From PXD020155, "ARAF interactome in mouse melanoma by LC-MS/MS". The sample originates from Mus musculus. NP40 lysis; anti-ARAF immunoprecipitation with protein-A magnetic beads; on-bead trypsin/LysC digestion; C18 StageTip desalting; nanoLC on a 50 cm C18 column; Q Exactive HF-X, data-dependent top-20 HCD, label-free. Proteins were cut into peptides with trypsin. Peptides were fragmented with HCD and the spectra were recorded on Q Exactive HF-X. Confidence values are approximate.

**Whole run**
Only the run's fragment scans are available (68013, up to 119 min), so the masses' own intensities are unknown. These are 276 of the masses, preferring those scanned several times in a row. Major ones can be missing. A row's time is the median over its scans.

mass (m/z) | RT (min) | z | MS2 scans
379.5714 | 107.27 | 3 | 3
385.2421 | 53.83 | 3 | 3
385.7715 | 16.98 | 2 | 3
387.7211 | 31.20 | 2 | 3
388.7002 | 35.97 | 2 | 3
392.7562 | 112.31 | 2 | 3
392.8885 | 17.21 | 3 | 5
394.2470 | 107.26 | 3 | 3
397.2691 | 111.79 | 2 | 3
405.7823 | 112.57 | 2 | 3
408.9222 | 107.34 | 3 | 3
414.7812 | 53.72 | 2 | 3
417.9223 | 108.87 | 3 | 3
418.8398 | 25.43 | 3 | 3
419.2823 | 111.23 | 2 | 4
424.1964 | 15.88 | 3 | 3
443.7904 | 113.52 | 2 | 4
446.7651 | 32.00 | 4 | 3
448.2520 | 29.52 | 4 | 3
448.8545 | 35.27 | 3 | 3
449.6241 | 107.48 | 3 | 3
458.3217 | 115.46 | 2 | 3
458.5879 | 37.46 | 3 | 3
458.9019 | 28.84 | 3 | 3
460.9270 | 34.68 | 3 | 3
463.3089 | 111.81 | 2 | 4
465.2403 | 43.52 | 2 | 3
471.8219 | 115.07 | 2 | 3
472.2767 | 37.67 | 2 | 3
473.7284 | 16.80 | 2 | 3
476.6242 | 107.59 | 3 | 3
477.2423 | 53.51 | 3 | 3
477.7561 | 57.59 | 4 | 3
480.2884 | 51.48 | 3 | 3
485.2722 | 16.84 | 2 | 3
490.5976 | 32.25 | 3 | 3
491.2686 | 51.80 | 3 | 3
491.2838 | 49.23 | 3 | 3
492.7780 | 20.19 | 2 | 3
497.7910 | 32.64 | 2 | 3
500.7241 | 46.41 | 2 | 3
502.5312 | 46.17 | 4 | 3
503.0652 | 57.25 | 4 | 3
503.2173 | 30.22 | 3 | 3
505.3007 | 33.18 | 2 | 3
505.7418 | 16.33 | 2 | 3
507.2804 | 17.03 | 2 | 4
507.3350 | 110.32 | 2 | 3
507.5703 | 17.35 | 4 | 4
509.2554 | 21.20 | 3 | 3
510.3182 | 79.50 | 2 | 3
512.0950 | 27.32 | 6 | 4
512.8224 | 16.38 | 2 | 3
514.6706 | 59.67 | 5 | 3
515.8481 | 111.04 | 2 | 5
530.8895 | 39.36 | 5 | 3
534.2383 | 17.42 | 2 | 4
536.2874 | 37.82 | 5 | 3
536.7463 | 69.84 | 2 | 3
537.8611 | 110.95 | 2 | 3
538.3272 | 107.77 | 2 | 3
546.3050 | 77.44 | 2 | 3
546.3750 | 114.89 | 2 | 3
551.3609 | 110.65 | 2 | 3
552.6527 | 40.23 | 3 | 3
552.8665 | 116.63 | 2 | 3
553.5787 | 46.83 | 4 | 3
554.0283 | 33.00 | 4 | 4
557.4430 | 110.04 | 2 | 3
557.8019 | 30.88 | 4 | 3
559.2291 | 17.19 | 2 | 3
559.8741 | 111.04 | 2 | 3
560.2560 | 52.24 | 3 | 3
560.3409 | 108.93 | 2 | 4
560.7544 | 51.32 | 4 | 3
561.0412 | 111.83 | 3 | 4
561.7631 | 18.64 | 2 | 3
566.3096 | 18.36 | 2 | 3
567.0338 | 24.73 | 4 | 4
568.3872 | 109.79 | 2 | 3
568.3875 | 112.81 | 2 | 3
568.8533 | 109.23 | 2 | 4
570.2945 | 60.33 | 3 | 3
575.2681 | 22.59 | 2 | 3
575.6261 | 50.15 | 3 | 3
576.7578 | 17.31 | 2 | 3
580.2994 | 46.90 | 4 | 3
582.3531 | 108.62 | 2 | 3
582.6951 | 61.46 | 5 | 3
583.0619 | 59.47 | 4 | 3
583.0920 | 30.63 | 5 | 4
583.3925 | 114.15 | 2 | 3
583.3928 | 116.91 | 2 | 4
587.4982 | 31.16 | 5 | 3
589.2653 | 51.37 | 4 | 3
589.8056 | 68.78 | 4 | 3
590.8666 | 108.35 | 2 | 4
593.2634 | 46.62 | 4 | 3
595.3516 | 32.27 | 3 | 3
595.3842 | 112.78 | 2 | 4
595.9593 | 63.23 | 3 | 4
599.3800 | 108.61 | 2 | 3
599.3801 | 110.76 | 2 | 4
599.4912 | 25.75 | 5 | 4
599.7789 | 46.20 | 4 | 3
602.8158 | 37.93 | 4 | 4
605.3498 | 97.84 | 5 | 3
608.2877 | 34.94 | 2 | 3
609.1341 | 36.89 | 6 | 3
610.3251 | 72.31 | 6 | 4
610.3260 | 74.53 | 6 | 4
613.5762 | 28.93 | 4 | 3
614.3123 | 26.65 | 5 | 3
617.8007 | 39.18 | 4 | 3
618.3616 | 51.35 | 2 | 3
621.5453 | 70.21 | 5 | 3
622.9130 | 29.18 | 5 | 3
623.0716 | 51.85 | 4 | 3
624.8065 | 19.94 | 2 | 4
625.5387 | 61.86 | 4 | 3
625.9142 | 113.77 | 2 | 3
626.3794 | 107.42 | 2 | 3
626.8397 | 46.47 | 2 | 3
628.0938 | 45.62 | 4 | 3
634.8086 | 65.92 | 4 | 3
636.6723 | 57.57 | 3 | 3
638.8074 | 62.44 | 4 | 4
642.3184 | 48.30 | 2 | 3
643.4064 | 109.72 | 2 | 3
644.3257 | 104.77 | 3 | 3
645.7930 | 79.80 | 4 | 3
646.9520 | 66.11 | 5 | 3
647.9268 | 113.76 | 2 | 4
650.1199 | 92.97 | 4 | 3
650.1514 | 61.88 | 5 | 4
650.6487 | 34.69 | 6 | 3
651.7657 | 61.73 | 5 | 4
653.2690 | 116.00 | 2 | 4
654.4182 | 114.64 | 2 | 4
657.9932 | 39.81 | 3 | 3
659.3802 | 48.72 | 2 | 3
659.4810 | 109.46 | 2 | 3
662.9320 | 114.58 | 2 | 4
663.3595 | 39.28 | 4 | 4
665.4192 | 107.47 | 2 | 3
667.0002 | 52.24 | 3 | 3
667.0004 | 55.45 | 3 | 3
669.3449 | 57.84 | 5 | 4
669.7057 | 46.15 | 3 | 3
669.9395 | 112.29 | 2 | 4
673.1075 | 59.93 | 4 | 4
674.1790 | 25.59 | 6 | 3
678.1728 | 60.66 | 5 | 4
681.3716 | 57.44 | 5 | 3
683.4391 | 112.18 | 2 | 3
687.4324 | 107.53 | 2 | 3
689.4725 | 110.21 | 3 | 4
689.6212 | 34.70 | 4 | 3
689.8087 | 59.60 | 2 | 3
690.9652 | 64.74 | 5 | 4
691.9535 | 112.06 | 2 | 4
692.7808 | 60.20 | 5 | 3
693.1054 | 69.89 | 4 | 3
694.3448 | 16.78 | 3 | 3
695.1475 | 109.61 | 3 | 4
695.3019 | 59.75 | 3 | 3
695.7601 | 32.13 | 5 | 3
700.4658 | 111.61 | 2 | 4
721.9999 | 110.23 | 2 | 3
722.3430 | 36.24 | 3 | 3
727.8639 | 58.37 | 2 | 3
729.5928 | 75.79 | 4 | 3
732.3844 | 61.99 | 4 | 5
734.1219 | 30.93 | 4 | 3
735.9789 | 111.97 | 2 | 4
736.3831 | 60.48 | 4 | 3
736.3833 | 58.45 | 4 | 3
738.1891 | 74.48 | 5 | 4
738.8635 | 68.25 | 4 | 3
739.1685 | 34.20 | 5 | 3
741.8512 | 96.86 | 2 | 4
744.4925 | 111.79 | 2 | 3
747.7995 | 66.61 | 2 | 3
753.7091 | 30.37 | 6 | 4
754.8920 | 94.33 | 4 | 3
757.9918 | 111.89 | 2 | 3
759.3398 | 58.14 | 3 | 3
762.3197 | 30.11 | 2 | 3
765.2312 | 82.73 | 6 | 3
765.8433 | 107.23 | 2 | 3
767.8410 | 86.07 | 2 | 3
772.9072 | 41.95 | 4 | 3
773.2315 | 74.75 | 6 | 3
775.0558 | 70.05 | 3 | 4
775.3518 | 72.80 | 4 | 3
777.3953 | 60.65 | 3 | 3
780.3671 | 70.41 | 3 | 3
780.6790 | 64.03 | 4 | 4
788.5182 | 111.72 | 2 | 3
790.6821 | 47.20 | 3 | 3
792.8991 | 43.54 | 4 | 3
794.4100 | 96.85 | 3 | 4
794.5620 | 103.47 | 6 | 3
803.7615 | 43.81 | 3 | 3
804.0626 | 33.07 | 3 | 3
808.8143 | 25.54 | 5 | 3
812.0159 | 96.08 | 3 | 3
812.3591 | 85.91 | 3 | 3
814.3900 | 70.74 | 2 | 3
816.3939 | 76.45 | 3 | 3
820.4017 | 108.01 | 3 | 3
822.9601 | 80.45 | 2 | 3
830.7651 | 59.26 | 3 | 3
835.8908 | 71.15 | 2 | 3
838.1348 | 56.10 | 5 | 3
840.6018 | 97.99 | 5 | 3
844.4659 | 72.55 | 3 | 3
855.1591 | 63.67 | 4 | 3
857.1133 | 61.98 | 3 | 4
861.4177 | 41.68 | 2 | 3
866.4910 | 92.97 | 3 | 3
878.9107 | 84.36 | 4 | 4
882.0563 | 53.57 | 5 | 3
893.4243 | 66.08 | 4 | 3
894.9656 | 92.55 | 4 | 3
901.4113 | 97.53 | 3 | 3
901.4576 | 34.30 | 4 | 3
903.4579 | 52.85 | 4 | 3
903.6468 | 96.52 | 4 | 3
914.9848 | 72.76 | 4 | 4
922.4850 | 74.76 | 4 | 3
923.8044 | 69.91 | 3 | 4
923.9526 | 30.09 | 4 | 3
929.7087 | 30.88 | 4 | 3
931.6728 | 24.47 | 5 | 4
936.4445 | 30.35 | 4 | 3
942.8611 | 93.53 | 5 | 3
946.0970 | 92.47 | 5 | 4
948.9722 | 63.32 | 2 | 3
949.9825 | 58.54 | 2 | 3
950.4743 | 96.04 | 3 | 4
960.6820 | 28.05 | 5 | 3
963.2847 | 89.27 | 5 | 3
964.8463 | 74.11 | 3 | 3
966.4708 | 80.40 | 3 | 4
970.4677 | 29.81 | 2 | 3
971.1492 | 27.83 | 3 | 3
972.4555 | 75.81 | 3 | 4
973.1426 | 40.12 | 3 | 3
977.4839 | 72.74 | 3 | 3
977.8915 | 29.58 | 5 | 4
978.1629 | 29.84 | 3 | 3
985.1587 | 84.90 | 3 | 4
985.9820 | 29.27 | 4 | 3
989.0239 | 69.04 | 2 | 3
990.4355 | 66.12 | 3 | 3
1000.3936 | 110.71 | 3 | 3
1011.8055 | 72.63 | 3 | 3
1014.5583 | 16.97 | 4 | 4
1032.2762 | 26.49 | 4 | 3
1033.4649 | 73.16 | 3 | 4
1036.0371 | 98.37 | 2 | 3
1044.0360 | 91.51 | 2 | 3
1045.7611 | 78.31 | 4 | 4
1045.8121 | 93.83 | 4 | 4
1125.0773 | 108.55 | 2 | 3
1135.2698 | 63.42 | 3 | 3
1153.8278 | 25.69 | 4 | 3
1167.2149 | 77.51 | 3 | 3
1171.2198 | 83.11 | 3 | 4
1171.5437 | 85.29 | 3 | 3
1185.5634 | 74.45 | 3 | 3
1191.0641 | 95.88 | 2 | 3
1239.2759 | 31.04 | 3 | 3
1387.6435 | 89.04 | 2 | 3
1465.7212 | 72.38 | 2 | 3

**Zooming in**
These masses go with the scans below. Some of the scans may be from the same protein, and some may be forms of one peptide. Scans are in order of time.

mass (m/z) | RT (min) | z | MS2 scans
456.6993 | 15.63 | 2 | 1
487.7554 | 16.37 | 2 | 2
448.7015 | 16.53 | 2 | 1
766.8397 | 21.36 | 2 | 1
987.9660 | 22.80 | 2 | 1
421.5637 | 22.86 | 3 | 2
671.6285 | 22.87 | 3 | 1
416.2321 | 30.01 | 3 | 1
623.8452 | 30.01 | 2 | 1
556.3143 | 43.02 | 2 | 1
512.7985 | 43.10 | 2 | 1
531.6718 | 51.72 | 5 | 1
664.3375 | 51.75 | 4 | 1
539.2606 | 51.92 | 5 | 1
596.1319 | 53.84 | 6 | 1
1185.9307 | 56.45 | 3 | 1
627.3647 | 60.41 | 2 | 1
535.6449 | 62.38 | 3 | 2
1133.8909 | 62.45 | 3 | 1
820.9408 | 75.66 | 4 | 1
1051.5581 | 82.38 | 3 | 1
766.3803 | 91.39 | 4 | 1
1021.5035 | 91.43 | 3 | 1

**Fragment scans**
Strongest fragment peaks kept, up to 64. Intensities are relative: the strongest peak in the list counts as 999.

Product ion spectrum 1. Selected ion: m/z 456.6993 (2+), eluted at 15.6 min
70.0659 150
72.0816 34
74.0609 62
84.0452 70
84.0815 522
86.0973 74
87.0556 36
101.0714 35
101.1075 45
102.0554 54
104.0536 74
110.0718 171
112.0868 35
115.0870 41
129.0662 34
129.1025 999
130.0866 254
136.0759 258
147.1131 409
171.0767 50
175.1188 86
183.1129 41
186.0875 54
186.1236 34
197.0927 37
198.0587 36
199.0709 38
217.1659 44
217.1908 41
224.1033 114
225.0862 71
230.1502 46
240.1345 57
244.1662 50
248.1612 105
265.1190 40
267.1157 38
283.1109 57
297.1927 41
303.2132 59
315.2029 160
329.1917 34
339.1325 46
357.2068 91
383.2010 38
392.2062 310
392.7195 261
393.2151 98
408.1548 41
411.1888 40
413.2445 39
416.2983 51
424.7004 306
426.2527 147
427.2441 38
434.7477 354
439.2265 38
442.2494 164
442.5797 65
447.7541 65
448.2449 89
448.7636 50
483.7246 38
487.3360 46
Candidate: M(ox)DRDMTK
Confidence in the match: 50%
Alternative assignments: MDRDM(ox)TK [35%]
Source protein: HECT domain E3 ubiquitin protein ligase 4 (Hectd4, E9Q2E4)
Peak labels for the first candidate:
147.11 → y1
248.16 → y2
129.10 → y1-18
130.09 → y1-17
230.15 → y2-18
199.07 → b2-64
424.70 → prec-64^2+
74.06 → Imm-T
84.08 → Imm-K-17
101.11 → Imm-K
104.05 → Imm-M
112.09 → Imm-R-17

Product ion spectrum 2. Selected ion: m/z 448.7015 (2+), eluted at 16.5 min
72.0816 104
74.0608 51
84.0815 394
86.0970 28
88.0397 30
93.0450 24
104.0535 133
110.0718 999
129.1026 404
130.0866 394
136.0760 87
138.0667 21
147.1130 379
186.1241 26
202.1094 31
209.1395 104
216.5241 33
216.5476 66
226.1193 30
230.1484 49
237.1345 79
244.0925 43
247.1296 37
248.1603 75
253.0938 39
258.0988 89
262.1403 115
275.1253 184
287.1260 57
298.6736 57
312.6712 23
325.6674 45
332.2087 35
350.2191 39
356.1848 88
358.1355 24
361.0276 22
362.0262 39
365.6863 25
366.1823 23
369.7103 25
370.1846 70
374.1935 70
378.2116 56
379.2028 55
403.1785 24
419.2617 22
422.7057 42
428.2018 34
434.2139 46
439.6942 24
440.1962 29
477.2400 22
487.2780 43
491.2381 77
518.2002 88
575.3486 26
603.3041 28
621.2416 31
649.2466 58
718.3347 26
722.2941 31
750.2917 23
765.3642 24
Candidate: MDRDMTK
Confidence in the match: 99%
Source protein: HECT domain E3 ubiquitin protein ligase 4 (Hectd4, E9Q2E4)
Peak labels:
147.11 → y1
248.16 → y2
379.20 → y3
325.67 → y5^2+
765.36 → y6
403.18 → b3
518.20 → b4
649.25 → b5
750.29 → b6
129.10 → y1-18
130.09 → y1-17
230.15 → y2-18
722.29 → a6
439.69 → prec-18^2+
440.20 → prec-17^2+
74.06 → Imm-T
84.08 → Imm-K-17
88.04 → Imm-D
104.05 → Imm-M

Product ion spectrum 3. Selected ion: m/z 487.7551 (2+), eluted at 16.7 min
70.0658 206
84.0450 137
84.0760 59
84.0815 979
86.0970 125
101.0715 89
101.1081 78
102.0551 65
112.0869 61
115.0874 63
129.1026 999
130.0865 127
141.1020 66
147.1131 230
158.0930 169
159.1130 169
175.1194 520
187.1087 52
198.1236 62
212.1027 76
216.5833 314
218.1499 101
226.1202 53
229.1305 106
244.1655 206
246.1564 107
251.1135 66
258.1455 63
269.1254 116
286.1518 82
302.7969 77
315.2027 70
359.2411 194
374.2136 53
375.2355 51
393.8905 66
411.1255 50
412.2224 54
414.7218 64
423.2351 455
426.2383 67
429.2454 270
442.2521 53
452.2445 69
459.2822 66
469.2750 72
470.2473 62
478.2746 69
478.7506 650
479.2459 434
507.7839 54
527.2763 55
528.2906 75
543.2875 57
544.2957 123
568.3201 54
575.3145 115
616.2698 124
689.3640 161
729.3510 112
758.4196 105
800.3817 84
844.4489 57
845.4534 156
Candidate: ERNSELAR
Confidence in the match: 99%
Source protein: HECT domain E3 ubiquitin protein ligase 4 (Hectd4, E9Q2E4)
Peak labels:
175.12 → y1
246.16 → y2
359.24 → y3
575.31 → y5
689.36 → y6
845.45 → y7
423.24 → y7^2+
286.15 → b2
616.27 → b5
729.35 → b6
800.38 → b7
158.09 → y1-17
229.13 → y2-17
414.72 → y7-17^2+
269.13 → b2-17
102.06 → a1
478.75 → prec-18^2+
479.25 → prec-17^2+
84.05 → Imm-E-18
86.10 → Imm-L/I
112.09 → Imm-R-17

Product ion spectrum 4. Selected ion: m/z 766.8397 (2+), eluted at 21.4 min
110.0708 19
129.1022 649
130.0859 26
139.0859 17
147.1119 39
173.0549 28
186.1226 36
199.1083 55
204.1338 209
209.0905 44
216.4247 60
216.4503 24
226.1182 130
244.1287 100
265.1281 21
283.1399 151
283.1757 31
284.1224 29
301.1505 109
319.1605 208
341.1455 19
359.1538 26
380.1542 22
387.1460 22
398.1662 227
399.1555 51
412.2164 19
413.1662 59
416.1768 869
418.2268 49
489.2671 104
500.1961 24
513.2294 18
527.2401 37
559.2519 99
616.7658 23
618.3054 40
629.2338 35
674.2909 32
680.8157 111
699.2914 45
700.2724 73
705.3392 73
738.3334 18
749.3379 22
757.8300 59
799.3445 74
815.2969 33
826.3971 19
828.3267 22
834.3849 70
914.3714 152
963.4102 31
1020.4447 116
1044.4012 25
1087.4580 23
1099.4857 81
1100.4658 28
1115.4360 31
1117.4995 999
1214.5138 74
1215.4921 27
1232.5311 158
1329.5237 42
Candidate: GDKDPGEESEAVDGK
Confidence in the match: 99%
Source protein: HECT domain E3 ubiquitin protein ligase 4 (Hectd4, E9Q2E4)
Peak labels:
147.11 → y1
204.13 → y2
319.16 → y3
418.23 → y4
489.27 → y5
618.31 → y6
705.34 → y7
834.38 → y8
963.41 → y9
1020.44 → y10
1117.50 → y11
559.25 → y11^2+
1232.53 → y12
616.77 → y12^2+
680.82 → y13^2+
738.33 → y14^2+
173.05 → b2
301.15 → b3
416.18 → b4
513.23 → b5
699.29 → b7
828.33 → b8
1044.40 → b10
1115.44 → b11
1214.51 → b12
1329.52 → b13
129.10 → y1-18
130.09 → y1-17
186.12 → y2-18
1099.49 → y11-18
1100.47 → y11-17
1215.49 → y12-17
283.14 → b3-18
284.12 → b3-17
398.17 → b4-18
399.16 → b4-17
341.15 → b7-18^2+
1087.46 → a11
757.83 → prec-18^2+
244.13 → int. DK
359.15 → int. DKD
413.17 → int. PGEE
500.20 → int. PGEES

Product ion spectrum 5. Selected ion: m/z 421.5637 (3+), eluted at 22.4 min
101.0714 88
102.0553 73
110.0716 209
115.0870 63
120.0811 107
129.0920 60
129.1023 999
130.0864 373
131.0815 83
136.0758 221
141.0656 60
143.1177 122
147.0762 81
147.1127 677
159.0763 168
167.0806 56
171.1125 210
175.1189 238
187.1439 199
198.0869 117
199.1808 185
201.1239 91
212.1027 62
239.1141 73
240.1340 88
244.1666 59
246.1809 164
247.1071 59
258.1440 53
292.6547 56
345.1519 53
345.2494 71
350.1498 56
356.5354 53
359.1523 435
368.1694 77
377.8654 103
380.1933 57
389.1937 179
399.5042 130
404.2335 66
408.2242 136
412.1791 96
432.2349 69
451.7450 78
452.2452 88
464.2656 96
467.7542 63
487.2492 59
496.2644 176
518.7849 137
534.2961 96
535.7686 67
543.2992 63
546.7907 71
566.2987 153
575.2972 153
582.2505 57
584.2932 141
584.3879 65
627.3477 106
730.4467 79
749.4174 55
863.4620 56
Candidate: LGTGANM(ox)EKVVK
Confidence in the match: 99%
Source protein: HECT domain E3 ubiquitin protein ligase 4 (Hectd4, E9Q2E4)
Peak labels:
147.11 → y1
246.18 → y2
345.25 → y3
749.42 → y6
863.46 → y7
432.23 → y7^2+
467.75 → y8^2+
496.26 → y9^2+
546.79 → y10^2+
575.30 → y11^2+
171.11 → b2
129.10 → y1-18
130.09 → y1-17
464.27 → y9-64^2+
543.30 → y11-64^2+
566.30 → y11-18^2+
143.12 → a2
244.17 → a3
102.06 → Imm-E

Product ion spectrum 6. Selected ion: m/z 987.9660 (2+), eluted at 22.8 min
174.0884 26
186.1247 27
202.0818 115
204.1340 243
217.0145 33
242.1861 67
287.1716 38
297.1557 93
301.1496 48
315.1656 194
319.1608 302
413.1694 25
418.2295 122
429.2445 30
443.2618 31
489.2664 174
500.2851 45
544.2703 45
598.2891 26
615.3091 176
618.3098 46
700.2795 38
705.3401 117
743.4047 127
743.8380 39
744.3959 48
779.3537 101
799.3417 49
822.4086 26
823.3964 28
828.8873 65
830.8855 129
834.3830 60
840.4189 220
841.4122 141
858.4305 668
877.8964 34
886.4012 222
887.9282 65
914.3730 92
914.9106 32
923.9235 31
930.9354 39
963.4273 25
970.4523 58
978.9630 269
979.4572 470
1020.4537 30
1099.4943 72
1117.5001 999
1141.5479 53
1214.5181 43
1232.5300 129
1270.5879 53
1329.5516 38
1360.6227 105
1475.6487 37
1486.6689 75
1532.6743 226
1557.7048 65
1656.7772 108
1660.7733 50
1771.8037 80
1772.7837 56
Relative to scan 4, the neutral mass is about 442.25 Da heavier. Recurring here: that scan's y5, y6, y7, y8, y9, y10, y11 and y12. Moved by the same mass: that scan's b2 to 615.31 (b6 here), b3 to 743.40 (b7 here), b4 to 858.43 (b8 here), b7 to 1141.55 (b11 here), b8 to 1270.59 (b12 here).
Candidate: NSLKGDKDPGEESEAVDGK
Confidence in the match: 99%
Source protein: HECT domain E3 ubiquitin protein ligase 4 (Hectd4, E9Q2E4)
Peak labels:
204.13 → y2
319.16 → y3
418.23 → y4
489.27 → y5
618.31 → y6
705.34 → y7
834.38 → y8
963.43 → y9
1020.45 → y10
1117.50 → y11
1232.53 → y12
1360.62 → y13
1475.65 → y14
1532.67 → y15
1660.77 → y16
830.89 → y16^2+
930.94 → y18^2+
202.08 → b2
315.17 → b3
443.26 → b4
500.29 → b5
615.31 → b6
743.40 → b7
858.43 → b8
1141.55 → b11
1270.59 → b12
1486.67 → b14
743.84 → b14^2+
1557.70 → b15
779.35 → b15^2+
1656.78 → b16
828.89 → b16^2+
1771.80 → b17
886.40 → b17^2+
914.91 → b18^2+
186.12 → y2-18
301.15 → y3-18
1099.49 → y11-18
1214.52 → y12-18
297.16 → b3-18
840.42 → b8-18
841.41 → b8-17
877.90 → b17-17^2+
174.09 → a2
287.17 → a3
978.96 → prec-18^2+
979.46 → prec-17^2+
242.19 → int. LK
413.17 → int. PGEE
429.24 → int. KGDK

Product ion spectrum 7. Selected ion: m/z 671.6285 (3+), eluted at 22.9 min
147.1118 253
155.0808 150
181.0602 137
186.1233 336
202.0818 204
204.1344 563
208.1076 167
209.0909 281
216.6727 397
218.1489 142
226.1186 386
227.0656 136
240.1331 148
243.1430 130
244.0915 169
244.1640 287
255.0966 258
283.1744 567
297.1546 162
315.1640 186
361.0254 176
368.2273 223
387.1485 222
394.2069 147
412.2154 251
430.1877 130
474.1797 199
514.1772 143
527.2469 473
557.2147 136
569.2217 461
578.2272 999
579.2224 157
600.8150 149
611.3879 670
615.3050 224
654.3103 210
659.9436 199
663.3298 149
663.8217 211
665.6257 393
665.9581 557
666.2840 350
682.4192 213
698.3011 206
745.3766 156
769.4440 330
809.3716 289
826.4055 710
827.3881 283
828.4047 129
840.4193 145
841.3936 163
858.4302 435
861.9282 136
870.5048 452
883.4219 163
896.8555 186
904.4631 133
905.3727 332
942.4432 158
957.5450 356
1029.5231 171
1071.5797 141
Candidate: unknown

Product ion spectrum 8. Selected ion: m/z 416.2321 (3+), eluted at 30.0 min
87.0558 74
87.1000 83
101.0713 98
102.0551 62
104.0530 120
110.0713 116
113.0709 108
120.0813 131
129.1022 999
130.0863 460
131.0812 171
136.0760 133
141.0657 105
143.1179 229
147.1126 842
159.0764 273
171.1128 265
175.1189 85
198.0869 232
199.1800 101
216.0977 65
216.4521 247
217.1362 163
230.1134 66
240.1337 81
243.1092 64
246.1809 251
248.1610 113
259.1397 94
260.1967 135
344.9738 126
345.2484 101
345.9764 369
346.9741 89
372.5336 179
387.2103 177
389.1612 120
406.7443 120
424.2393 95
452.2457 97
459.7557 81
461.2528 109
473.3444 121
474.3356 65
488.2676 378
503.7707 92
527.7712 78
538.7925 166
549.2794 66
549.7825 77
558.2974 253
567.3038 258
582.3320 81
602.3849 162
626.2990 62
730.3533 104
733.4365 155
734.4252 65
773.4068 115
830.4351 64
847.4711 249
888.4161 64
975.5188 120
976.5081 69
Relative to scan 5, the neutral mass is about 15.99 Da lighter. The peaks in common include scan 5's b2, y1, y2 and y3. Shifted by that mass, divided by the ion's charge: scan 5's y7 to 847.47, y7^2+ to 424.24, y8^2+ to 459.76, y9^2+ to 488.27, y10^2+ to 538.79.
Candidate: LGTGANMEKVVK
Confidence in the match: 99%
Source protein: HECT domain E3 ubiquitin protein ligase 4 (Hectd4, E9Q2E4)
Peak labels:
147.11 → y1
246.18 → y2
345.25 → y3
473.34 → y4
602.38 → y5
847.47 → y7
424.24 → y7^2+
459.76 → y8^2+
975.52 → y9
488.27 → y9^2+
538.79 → y10^2+
567.30 → y11^2+
171.11 → b2
129.10 → y1-18
130.09 → y1-17
830.44 → y7-17
558.30 → y11-18^2+
143.12 → a2
131.08 → int. GT-28
141.07 → int. GT-18
159.08 → int. GT
198.09 → int. GTG-18
216.10 → int. GTG
230.11 → int. TGA
243.11 → int. GAN
87.06 → Imm-N
102.06 → Imm-E
104.05 → Imm-M

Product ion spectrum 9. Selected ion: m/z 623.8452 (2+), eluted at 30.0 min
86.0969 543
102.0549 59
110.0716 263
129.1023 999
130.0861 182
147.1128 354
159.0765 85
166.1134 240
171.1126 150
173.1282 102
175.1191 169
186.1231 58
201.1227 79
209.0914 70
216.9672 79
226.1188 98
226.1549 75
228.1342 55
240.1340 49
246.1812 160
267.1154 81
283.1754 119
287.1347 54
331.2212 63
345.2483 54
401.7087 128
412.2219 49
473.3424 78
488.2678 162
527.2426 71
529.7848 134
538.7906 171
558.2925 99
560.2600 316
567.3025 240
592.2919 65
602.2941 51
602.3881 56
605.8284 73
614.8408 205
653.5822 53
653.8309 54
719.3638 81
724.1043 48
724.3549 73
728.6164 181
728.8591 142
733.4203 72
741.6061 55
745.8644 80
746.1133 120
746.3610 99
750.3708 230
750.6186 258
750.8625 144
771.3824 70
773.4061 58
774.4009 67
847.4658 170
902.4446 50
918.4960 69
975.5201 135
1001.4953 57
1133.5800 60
The same neutral mass as scan 8, in a different charge state and at about the same time. Shared peaks include scan 8's y3, y4, y5, y7, y9, y9^2+, y10^2+ and y11^2+.
Candidate: LGTGANMEKVVK
Confidence in the match: 99%
Source protein: HECT domain E3 ubiquitin protein ligase 4 (Hectd4, E9Q2E4)
Peak labels:
147.11 → y1
246.18 → y2
345.25 → y3
473.34 → y4
602.39 → y5
733.42 → y6
847.47 → y7
918.50 → y8
975.52 → y9
488.27 → y9^2+
538.79 → y10^2+
1133.58 → y11
567.30 → y11^2+
171.11 → b2
902.44 → b9
1001.50 → b10
129.10 → y1-18
130.09 → y1-17
529.78 → y10-18^2+
558.29 → y11-18^2+
614.84 → prec-18^2+
287.13 → int. GTGA
86.10 → Imm-L/I
102.05 → Imm-E

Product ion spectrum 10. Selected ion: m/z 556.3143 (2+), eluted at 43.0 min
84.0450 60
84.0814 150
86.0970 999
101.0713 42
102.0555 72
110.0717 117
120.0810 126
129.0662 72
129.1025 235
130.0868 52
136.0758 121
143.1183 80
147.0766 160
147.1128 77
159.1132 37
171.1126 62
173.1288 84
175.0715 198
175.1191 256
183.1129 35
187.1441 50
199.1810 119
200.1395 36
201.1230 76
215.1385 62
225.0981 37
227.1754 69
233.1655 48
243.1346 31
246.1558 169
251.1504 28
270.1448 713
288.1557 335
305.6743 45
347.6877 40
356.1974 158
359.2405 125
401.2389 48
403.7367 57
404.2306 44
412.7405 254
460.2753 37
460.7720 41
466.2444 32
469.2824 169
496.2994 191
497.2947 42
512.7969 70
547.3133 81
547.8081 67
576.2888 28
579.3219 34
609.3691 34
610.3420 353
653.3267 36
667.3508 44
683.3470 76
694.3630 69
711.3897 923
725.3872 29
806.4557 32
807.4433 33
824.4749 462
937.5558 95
Candidate: SSLLTNHLAR
Confidence in the match: 99%
Source protein: HECT domain E3 ubiquitin protein ligase 4 (Hectd4, E9Q2E4)
Peak labels:
175.12 → y1
246.16 → y2
359.24 → y3
496.30 → y4
610.34 → y5
305.67 → y5^2+
711.39 → y6
356.20 → y6^2+
824.47 → y7
412.74 → y7^2+
937.56 → y8
469.28 → y8^2+
512.80 → y9^2+
175.07 → b2
288.16 → b3
401.24 → b4
694.36 → y6-17
347.69 → y6-17^2+
806.46 → y7-18
807.44 → y7-17
403.74 → y7-18^2+
404.23 → y7-17^2+
460.28 → y8-18^2+
460.77 → y8-17^2+
270.14 → b3-18
147.08 → a2
547.31 → prec-18^2+
173.13 → int. SL-28
183.11 → int. SL-18
187.14 → int. LT-28
199.18 → int. LL-28
201.12 → int. SL
215.14 → int. LT
227.18 → int. LL
251.15 → int. HL
466.24 → int. LTNH
86.10 → Imm-L/I
110.07 → Imm-H

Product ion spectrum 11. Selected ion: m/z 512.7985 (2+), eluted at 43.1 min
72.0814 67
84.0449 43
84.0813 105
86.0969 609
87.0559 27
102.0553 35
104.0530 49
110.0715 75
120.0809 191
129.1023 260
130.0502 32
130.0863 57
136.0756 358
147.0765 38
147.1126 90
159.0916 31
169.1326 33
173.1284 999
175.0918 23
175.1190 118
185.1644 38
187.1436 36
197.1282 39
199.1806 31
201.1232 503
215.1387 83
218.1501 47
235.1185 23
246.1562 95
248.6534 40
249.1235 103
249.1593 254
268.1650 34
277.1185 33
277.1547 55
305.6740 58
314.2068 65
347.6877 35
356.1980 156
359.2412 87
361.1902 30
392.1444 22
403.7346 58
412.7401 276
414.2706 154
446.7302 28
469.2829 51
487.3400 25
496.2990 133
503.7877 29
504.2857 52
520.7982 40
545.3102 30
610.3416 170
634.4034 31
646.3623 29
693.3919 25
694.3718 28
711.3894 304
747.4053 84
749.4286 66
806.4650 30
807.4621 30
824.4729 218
Against scan 10, this peptide measures about 87.03 Da lighter. The peaks in common include scan 10's y4, y5, y5^2+, y6, y6^2+, y7, y7^2+ and y8^2+. Shifted by that mass: scan 10's b3 to 201.12 (b2 here), b4 to 314.21 (b3 here).
Candidate: SLLTNHLAR
Confidence in the match: 99%
Source protein: HECT domain E3 ubiquitin protein ligase 4 (Hectd4, E9Q2E4)
Peak labels:
175.12 → y1
246.16 → y2
359.24 → y3
496.30 → y4
248.65 → y4^2+
610.34 → y5
305.67 → y5^2+
711.39 → y6
356.20 → y6^2+
824.47 → y7
412.74 → y7^2+
469.28 → y8^2+
201.12 → b2
314.21 → b3
347.69 → y6-17^2+
806.47 → y7-18
403.73 → y7-18^2+
173.13 → a2
503.79 → prec-18^2+
504.29 → prec-17^2+
187.14 → int. LT-28
197.13 → int. LT-18
215.14 → int. LT
86.10 → Imm-L/I
87.06 → Imm-N
110.07 → Imm-H
807.46 → y7-18 isotope

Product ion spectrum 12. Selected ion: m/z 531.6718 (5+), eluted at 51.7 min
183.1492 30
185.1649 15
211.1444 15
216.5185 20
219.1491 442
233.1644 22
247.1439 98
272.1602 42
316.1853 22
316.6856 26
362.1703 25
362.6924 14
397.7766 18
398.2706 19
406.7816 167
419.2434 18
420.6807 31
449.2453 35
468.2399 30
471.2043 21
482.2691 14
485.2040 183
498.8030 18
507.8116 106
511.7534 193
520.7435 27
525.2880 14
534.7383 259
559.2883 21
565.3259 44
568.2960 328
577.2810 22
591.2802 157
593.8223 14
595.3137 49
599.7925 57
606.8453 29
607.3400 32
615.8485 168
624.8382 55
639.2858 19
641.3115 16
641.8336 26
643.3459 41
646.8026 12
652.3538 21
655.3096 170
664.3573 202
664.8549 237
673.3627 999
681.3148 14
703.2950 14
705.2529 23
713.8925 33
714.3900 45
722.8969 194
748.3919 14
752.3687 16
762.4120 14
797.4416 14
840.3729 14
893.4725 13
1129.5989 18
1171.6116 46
Candidate: REDQSSHEVLQPLLSSSEGRPFR
Confidence in the match: 99%
Source protein: HECT domain E3 ubiquitin protein ligase 4 (Hectd4, E9Q2E4)
Peak labels:
419.24 → y3
316.69 → y5^2+
468.24 → y8^2+
511.75 → y9^2+
568.30 → y10^2+
624.84 → y11^2+
673.36 → y12^2+
449.25 → y12^3+
703.30 → b6
420.68 → b7^2+
485.20 → b8^2+
534.74 → b9^2+
591.28 → b10^2+
655.31 → b11^2+
559.29 → y10-18^2+
664.36 → y12-18^2+
664.85 → y12-17^2+
646.80 → b11-17^2+
183.15 → int. PL-28
211.14 → int. PL

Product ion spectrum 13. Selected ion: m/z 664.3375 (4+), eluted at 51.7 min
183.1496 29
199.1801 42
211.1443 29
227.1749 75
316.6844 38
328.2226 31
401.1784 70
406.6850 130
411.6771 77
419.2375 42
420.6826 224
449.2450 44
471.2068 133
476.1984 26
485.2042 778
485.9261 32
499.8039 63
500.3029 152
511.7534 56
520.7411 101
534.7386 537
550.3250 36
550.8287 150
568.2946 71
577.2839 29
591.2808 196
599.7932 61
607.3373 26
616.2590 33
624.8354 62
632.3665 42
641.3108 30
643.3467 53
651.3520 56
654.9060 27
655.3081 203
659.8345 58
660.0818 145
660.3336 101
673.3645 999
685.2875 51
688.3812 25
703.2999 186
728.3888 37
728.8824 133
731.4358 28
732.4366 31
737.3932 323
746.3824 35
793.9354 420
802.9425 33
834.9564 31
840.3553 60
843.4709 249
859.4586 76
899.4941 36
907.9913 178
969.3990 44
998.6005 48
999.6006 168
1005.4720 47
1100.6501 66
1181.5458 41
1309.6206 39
Same neutral mass as scan 12, in a different charge state and at about the same time. The peaks in common include scan 12's b11^2+, y3, y5^2+, y9^2+, y10^2+, y11^2+, y12^2+ and y12^3+.
Candidate: REDQSSHEVLQPLLSSSEGRPFR
Confidence in the match: 99%
Source protein: HECT domain E3 ubiquitin protein ligase 4 (Hectd4, E9Q2E4)
Peak labels:
419.24 → y3
632.37 → y5
316.68 → y5^2+
511.75 → y9^2+
568.29 → y10^2+
624.84 → y11^2+
673.36 → y12^2+
449.25 → y12^3+
737.39 → y13^2+
793.94 → y14^2+
843.47 → y15^2+
907.99 → y16^2+
651.35 → y17^3+
401.18 → b3
703.30 → b6
840.36 → b7
420.68 → b7^2+
969.40 → b8
485.20 → b8^2+
534.74 → b9^2+
1181.55 → b10
591.28 → b10^2+
1309.62 → b11
655.31 → b11^2+
1005.47 → y9-17
728.39 → y13-18^2+
728.88 → y13-17^2+
834.96 → y15-17^2+
685.29 → b6-18
411.68 → b7-18^2+
476.20 → b8-18^2+
659.83 → prec-18^4+
660.08 → prec-17^4+
183.15 → int. PL-28
199.18 → int. LL-28
211.14 → int. PL
227.17 → int. LL
660.33 → prec-17^4+ isotope

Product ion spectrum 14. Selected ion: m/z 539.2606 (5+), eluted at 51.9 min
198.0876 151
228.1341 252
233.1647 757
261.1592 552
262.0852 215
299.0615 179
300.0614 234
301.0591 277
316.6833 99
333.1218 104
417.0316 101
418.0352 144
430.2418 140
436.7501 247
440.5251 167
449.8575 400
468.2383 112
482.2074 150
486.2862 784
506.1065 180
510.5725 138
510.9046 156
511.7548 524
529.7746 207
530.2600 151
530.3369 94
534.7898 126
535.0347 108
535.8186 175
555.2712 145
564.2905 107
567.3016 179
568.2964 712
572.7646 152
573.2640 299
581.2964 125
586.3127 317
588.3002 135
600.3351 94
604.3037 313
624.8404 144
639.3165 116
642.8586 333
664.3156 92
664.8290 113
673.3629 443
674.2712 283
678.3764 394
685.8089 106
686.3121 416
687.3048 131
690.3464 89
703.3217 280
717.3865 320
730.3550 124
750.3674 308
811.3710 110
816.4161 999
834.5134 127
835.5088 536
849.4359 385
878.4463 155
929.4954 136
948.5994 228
Candidate: REDQSSHEVLQPLLSSSEGRPFR with a calcium ion in place of two protons (+37.947 Da); the site is not settled
Confidence in the match: 40%
Source protein: HECT domain E3 ubiquitin protein ligase 4 (Hectd4, E9Q2E4), if the peptide is right
Peak labels:
316.68 → y5^2+
468.24 → y8^2+
511.75 → y9^2+
568.30 → y10^2+
624.84 → y11^2+
673.36 → y12^2+
449.86 → b11^3+
482.21 → b12^3+

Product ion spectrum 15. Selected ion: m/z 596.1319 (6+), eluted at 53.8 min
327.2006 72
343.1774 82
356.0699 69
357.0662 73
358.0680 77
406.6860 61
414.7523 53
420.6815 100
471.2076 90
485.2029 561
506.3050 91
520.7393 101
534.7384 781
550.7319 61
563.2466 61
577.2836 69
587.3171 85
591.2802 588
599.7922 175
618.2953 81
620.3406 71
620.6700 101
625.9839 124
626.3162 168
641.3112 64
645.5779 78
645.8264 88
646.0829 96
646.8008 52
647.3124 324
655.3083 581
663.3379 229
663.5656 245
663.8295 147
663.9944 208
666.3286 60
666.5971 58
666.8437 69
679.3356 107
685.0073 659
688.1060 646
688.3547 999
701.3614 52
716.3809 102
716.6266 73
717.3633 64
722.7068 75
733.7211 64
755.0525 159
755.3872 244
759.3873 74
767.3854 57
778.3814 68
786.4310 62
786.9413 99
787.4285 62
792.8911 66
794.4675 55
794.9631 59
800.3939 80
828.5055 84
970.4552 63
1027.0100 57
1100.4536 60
Against scan 12, this peptide measures about 917.43 Da heavier. The peaks in common include that scan's b7^2+, b8^2+, b9^2+, b10^2+ and b11^2+. Shifted by that mass, divided by the ion's charge: that scan's y9^2+ to 970.46 (y18^2+ here), y10^2+ to 1027.01 (y19^2+ here), y12^3+ to 755.05 (y21^3+ here).
Candidate: REDQSSHEVLQPLLSSSEGRPFRLGTGANM(ox)EK
Confidence in the match: 90%
Source protein: HECT domain E3 ubiquitin protein ligase 4 (Hectd4, E9Q2E4)
Peak labels:
618.30 → y17^3+
970.46 → y18^2+
647.31 → y18^3+
1027.01 → y19^2+
685.01 → y19^3+
722.71 → y20^3+
755.05 → y21^3+
420.68 → b7^2+
485.20 → b8^2+
534.74 → b9^2+
591.28 → b10^2+
655.31 → b11^2+
778.38 → b21^3+
646.80 → b11-17^2+
755.39 → y21^3+ isotope

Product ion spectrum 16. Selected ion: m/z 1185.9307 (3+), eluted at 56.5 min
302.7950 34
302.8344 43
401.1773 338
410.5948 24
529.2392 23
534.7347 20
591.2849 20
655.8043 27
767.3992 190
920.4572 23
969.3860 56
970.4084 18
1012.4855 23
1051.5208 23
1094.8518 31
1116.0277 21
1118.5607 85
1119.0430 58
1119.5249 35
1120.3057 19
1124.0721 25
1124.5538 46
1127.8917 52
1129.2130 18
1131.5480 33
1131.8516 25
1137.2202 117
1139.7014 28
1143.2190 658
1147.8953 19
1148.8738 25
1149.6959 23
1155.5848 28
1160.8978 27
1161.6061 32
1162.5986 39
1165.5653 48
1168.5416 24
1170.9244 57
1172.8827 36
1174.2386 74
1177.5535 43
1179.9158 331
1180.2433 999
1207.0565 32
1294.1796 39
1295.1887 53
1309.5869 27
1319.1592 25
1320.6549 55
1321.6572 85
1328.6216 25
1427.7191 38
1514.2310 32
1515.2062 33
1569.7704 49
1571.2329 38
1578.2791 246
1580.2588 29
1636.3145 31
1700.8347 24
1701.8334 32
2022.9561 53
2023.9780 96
Compared with scan 12, this peptide measures about 901.45 Da heavier. Recurring here: that scan's b9^2+ and b10^2+. Shifted by that mass, divided by the ion's charge: scan 12's y5^2+ to 767.40 (y14^2+ here), y12^2+ to 1124.07 (y21^2+ here).
Candidate: REDQSSHEVLQPLLSSSEGRPFRLGTGANMEK
Confidence in the match: 90%
Source protein: HECT domain E3 ubiquitin protein ligase 4 (Hectd4, E9Q2E4)
Peak labels:
920.46 → y9
1320.65 → y12
767.40 → y14^2+
1124.07 → y21^2+
1294.18 → y24^2+
1514.23 → y28^2+
1578.28 → y29^2+
401.18 → b3
529.24 → b4
969.39 → b8
534.73 → b9^2+
591.28 → b10^2+
1309.59 → b11
2022.96 → b18
1118.56 → b20^2+
1569.77 → y29-17^2+
1701.83 → b15-18
1179.92 → prec-18^3+
1180.24 → prec-17^3+
1321.66 → y12 isotope

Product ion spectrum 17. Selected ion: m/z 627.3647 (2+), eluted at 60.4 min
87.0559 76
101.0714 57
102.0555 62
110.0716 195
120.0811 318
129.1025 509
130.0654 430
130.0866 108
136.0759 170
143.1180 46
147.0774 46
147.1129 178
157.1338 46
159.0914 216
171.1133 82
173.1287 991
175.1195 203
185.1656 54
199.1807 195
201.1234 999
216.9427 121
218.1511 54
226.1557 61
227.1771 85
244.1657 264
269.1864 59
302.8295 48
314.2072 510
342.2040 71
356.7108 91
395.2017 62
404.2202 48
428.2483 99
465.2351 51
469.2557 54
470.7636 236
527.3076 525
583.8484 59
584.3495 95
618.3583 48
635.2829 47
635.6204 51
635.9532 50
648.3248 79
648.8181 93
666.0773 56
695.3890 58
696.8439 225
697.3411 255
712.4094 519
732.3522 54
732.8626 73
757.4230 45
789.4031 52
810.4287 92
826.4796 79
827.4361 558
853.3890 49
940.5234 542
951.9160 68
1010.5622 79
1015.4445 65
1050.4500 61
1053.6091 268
Candidate: SLLLDQRPSPK
Confidence in the match: 99%
Source protein: HECT domain E3 ubiquitin protein ligase 4 (Hectd4, E9Q2E4)
Peak labels:
147.11 → y1
244.17 → y2
428.25 → y4
584.35 → y5
712.41 → y6
356.71 → y6^2+
827.44 → y7
940.52 → y8
470.76 → y8^2+
1053.61 → y9
527.31 → y9^2+
583.85 → y10^2+
201.12 → b2
314.21 → b3
826.48 → b7
1010.56 → b9
129.10 → y1-18
130.09 → y1-17
226.16 → y2-18
695.39 → y6-17
173.13 → a2
618.36 → prec-18^2+
199.18 → int. LL-28
227.18 → int. LL
342.20 → int. LLD
101.07 → Imm-Q

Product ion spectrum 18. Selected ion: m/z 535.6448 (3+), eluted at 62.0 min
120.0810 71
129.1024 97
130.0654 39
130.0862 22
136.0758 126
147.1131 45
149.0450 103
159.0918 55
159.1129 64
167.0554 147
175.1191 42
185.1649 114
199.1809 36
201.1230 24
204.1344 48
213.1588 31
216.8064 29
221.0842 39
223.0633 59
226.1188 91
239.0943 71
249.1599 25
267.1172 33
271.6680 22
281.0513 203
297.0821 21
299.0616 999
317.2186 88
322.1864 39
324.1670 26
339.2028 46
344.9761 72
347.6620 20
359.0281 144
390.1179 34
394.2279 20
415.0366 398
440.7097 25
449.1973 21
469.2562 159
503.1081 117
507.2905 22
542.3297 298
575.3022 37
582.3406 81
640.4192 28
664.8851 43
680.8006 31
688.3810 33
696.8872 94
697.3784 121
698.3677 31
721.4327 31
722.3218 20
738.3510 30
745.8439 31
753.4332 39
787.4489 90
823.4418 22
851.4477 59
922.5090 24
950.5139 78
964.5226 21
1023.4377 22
Candidate: VLSRALM(ox)YIPQLGK
Confidence in the match: 99%
Source protein: HECT domain E3 ubiquitin protein ligase 4 (Hectd4, E9Q2E4)
Peak labels:
147.11 → y1
204.13 → y2
317.22 → y3
159.11 → y3^2+
542.33 → y5
271.67 → y5^2+
696.89 → y12^2+
753.43 → y13^2+
213.16 → b2
640.42 → b6
787.45 → b7
394.23 → b7^2+
950.51 → b8
129.10 → y1-18
130.09 → y1-17
664.89 → y12-64^2+
688.38 → y12-17^2+
721.43 → y13-64^2+
185.16 → a2
339.20 → int. IPQ
136.08 → Imm-Y

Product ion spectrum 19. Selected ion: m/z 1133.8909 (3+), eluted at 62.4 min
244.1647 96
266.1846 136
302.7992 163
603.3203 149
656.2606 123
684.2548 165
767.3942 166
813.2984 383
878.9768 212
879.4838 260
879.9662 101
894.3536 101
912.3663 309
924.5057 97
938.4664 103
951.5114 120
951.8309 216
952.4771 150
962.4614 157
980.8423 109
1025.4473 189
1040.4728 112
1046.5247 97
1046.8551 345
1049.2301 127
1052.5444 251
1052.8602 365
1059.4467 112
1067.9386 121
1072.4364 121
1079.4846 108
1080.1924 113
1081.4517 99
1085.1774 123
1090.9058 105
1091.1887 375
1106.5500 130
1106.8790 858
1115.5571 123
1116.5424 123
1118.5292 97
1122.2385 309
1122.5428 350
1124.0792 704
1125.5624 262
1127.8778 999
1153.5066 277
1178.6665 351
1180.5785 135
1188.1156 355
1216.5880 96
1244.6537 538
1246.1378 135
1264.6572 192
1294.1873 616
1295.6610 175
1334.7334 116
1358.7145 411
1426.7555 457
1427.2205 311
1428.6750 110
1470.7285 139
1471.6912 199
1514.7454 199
Relative to scan 16, this peptide measures about 156.12 Da lighter. The peaks in common include scan 16's y14^2+, y21^2+ and y24^2+.
Candidate: EDQSSHEVLQPLLSSSEGRPFRLGTGANMEK
Confidence in the match: 90%
Source protein: HECT domain E3 ubiquitin protein ligase 4 (Hectd4, E9Q2E4)
Peak labels:
767.39 → y14^2+
1124.08 → y21^2+
1188.12 → y22^2+
1244.65 → y23^2+
1294.19 → y24^2+
1358.71 → y25^2+
1427.22 → y26^2+
1470.73 → y27^2+
684.25 → b6
813.30 → b7
912.37 → b8
1025.45 → b9
1153.51 → b10
962.46 → b18^2+
603.32 → y11-18^2+
1115.56 → y21-17^2+
894.35 → b8-18
656.26 → a6
1127.88 → prec-18^3+

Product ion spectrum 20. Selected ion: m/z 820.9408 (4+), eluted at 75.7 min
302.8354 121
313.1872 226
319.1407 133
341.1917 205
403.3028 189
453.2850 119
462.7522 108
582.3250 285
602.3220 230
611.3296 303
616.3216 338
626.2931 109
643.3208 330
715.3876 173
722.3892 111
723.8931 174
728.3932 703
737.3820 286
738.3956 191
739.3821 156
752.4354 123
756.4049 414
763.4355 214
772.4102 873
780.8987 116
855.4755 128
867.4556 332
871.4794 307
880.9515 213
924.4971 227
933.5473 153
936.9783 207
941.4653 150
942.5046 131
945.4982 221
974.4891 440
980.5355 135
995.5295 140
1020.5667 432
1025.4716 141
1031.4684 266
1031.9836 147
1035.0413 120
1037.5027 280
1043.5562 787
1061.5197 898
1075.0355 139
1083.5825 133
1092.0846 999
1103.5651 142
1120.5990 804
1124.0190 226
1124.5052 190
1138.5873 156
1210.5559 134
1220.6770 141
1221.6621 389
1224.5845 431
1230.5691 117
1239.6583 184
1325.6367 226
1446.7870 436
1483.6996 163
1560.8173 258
Candidate: WAQSGLIVSVGPPVESINPETVSGLSTGDKKK
Confidence in the match: 90%
Source protein: HECT domain E3 ubiquitin protein ligase 4 (Hectd4, E9Q2E4)
Peak labels:
403.30 → y3
763.44 → y7
933.55 → y9
1020.57 → y10
1220.68 → y12
1446.79 → y14
723.89 → y14^2+
1560.82 → y15
945.50 → y18^2+
1043.56 → y20^2+
1092.08 → y21^2+
728.39 → y21^3+
1120.60 → y22^2+
643.32 → b6
756.40 → b7
855.48 → b8
942.50 → b9
715.39 → y14-17^2+
772.41 → y15-17^2+
936.98 → y18-17^2+
1035.04 → y20-17^2+
1083.58 → y21-17^2+
626.29 → b6-17
738.40 → b7-18
739.38 → b7-17
924.50 → b9-18

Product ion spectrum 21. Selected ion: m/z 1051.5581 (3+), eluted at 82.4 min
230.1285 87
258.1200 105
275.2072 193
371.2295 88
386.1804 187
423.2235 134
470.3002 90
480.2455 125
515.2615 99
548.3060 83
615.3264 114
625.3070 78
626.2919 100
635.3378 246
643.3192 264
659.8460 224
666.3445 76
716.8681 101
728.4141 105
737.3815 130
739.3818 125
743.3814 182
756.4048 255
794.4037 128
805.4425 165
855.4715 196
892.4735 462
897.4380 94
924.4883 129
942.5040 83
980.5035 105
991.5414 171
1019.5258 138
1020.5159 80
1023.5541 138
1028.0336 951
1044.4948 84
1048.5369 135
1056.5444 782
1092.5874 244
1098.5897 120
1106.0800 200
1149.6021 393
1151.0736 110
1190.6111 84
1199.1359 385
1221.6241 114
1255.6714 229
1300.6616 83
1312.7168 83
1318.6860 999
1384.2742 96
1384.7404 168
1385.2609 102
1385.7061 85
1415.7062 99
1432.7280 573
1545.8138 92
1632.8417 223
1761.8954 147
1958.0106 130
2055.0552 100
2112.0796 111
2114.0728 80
Against scan 20, the neutral mass is about 128.08 Da lighter. Shared peaks include that scan's b6, b7, b8 and b9. Shifted by that mass, divided by the ion's charge: scan 20's y10 to 892.47 (y9 here), y12 to 1092.59 (y11 here), y14 to 1318.69 (y13 here), y14^2+ to 659.85 (y13^2+ here), y15 to 1432.73 (y14 here).
Candidate: WAQSGLIVSVGPPVESINPETVSGLSTGDKK
Confidence in the match: 99%
Source protein: HECT domain E3 ubiquitin protein ligase 4 (Hectd4, E9Q2E4)
Peak labels:
275.21 → y2
548.31 → y5
635.34 → y6
805.44 → y8
892.47 → y9
991.54 → y10
1092.59 → y11
1221.62 → y12
1318.69 → y13
659.85 → y13^2+
1432.73 → y14
716.87 → y14^2+
1545.81 → y15
1632.84 → y16
1761.90 → y17
1958.01 → y19
2055.06 → y20
1028.03 → y20^2+
2112.08 → y21
1056.54 → y21^2+
1106.08 → y22^2+
1149.60 → y23^2+
1199.14 → y24^2+
1255.67 → y25^2+
386.18 → b3
643.32 → b6
756.40 → b7
855.47 → b8
942.50 → b9
1098.59 → b11
1415.71 → y14-17
1019.53 → y20-17^2+
1190.61 → y24-17^2+
625.31 → b6-18
626.29 → b6-17
739.38 → b7-17
924.49 → b9-18
1023.55 → b10-18
230.13 → a2
615.33 → a6
728.41 → a7
371.23 → int. SGLI
423.22 → int. PPVE

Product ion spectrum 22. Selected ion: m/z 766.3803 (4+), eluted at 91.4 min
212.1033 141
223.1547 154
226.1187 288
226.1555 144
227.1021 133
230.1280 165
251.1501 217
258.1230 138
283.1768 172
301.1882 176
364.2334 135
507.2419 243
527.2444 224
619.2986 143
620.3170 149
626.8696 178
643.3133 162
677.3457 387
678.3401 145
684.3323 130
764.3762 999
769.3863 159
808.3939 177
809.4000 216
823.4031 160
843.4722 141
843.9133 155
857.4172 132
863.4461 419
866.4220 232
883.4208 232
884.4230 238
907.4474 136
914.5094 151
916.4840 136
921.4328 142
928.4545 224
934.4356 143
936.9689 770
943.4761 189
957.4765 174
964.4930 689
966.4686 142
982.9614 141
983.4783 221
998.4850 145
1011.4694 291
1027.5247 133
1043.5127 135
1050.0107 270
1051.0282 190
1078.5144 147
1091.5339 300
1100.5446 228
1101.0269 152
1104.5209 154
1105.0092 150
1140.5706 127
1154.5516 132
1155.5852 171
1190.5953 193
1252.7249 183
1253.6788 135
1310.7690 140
Candidate: WAQSGLIVSVGPPVESINPETVSGLSTGDK + a calcium ion in place of two protons (+37.947 Da) (site open)
Confidence in the match: 40%
Source protein: HECT domain E3 ubiquitin protein ligase 4 (Hectd4, E9Q2E4), if the peptide is right
Peak labels:
507.24 → y5
620.32 → y6
677.35 → y7
764.38 → y8
863.45 → y9
964.49 → y10
1190.60 → y12
934.44 → y18^2+
982.96 → y19^2+
1011.47 → y20^2+
1104.52 → y22^2+
258.12 → b2
643.31 → b6
230.13 → a2

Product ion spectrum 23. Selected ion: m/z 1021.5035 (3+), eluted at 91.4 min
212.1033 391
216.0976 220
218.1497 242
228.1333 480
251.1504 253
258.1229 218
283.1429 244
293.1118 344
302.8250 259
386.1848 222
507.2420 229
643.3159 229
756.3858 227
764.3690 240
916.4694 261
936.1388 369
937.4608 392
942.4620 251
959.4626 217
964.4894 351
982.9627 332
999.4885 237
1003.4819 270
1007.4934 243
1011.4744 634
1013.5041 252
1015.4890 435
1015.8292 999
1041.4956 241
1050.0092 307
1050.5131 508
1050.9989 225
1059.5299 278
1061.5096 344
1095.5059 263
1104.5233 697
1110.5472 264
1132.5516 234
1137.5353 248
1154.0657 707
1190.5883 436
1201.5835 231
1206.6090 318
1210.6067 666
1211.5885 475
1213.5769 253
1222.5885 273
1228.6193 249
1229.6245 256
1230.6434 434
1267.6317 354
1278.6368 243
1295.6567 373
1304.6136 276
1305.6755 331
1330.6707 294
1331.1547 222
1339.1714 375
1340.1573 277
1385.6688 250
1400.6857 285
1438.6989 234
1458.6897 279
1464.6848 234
Candidate: WAQSGLIVSVGPPVESINPETVSGLSTGDK with a calcium ion in place of two protons (+37.947 Da) (unlocalised)
Confidence in the match: 40%
Source protein: HECT domain E3 ubiquitin protein ligase 4 (Hectd4, E9Q2E4), if the peptide is right
Peak labels:
507.24 → y5
764.37 → y8
964.49 → y10
1190.59 → y12
1304.61 → y13
982.96 → y19^2+
1011.47 → y20^2+
1104.52 → y22^2+
1154.07 → y23^2+
1210.61 → y24^2+
1295.66 → y26^2+
1339.17 → y27^2+
1438.70 → y29^2+
258.12 → b2
386.18 → b3
643.32 → b6
1400.69 → y14-17
1095.51 → y22-18^2+
1201.58 → y24-18^2+
1330.67 → y27-17^2+
1015.49 → prec-18^3+
1015.83 → prec-17^3+
212.10 → int. NP
216.10 → int. QS
228.13 → int. IN

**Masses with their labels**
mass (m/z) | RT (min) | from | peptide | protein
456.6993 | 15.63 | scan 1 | M(ox)DRDMTK (site uncertain) | Hectd4
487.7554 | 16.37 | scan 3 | ERNSELAR | Hectd4
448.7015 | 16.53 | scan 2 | MDRDMTK | Hectd4
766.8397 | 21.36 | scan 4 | GDKDPGEESEAVDGK | Hectd4
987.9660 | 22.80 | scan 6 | NSLKGDKDPGEESEAVDGK | Hectd4
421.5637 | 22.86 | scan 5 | LGTGANM(ox)EKVVK | Hectd4
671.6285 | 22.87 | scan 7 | unassigned | -
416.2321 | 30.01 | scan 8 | LGTGANMEKVVK | Hectd4
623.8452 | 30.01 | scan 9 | LGTGANMEKVVK | Hectd4
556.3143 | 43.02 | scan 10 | SSLLTNHLAR | Hectd4
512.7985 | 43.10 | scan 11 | SLLTNHLAR | Hectd4
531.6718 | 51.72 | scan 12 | REDQSSHEVLQPLLSSSEGRPFR | Hectd4
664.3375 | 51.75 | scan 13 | REDQSSHEVLQPLLSSSEGRPFR | Hectd4
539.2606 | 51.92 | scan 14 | REDQSSHEVLQPLLSSSEGRPFR plus a calcium ion in place of two protons (+37.947 Da), site not determined (only a guess) | Hectd4, if the peptide is right
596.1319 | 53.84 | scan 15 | REDQSSHEVLQPLLSSSEGRPFRLGTGANM(ox)EK | Hectd4
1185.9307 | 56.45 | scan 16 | REDQSSHEVLQPLLSSSEGRPFRLGTGANMEK | Hectd4
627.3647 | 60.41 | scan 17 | SLLLDQRPSPK | Hectd4
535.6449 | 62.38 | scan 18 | VLSRALM(ox)YIPQLGK | Hectd4
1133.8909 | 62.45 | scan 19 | EDQSSHEVLQPLLSSSEGRPFRLGTGANMEK | Hectd4
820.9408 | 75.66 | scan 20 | WAQSGLIVSVGPPVESINPETVSGLSTGDKKK | Hectd4
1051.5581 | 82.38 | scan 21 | WAQSGLIVSVGPPVESINPETVSGLSTGDKK | Hectd4
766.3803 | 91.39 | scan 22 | WAQSGLIVSVGPPVESINPETVSGLSTGDK and a calcium ion in place of two protons (+37.947 Da), position not fixed by the fragments (only a guess) | Hectd4, if the peptide is right
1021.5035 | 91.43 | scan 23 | WAQSGLIVSVGPPVESINPETVSGLSTGDK and a calcium ion in place of two protons (+37.947 Da), position not fixed by the fragments (only a guess) | Hectd4, if the peptide is right

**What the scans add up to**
- Scans 1, 2, 3, 4, 5, 6, 8, 9, 10, 11, 12, 13, 15, 16, 17, 18, 19, 20 and 21: 14 peptides of HECT domain E3 ubiquitin protein ligase 4 (Hectd4, E9Q2E4). These scans cover residues 1780-1789, 1835-1845, 1933-1951, 1959-2000, 2021-2052, 2061-2068 and 2114-2127 of its 4418 residues. Scans 14, 22 and 23 may belong here too.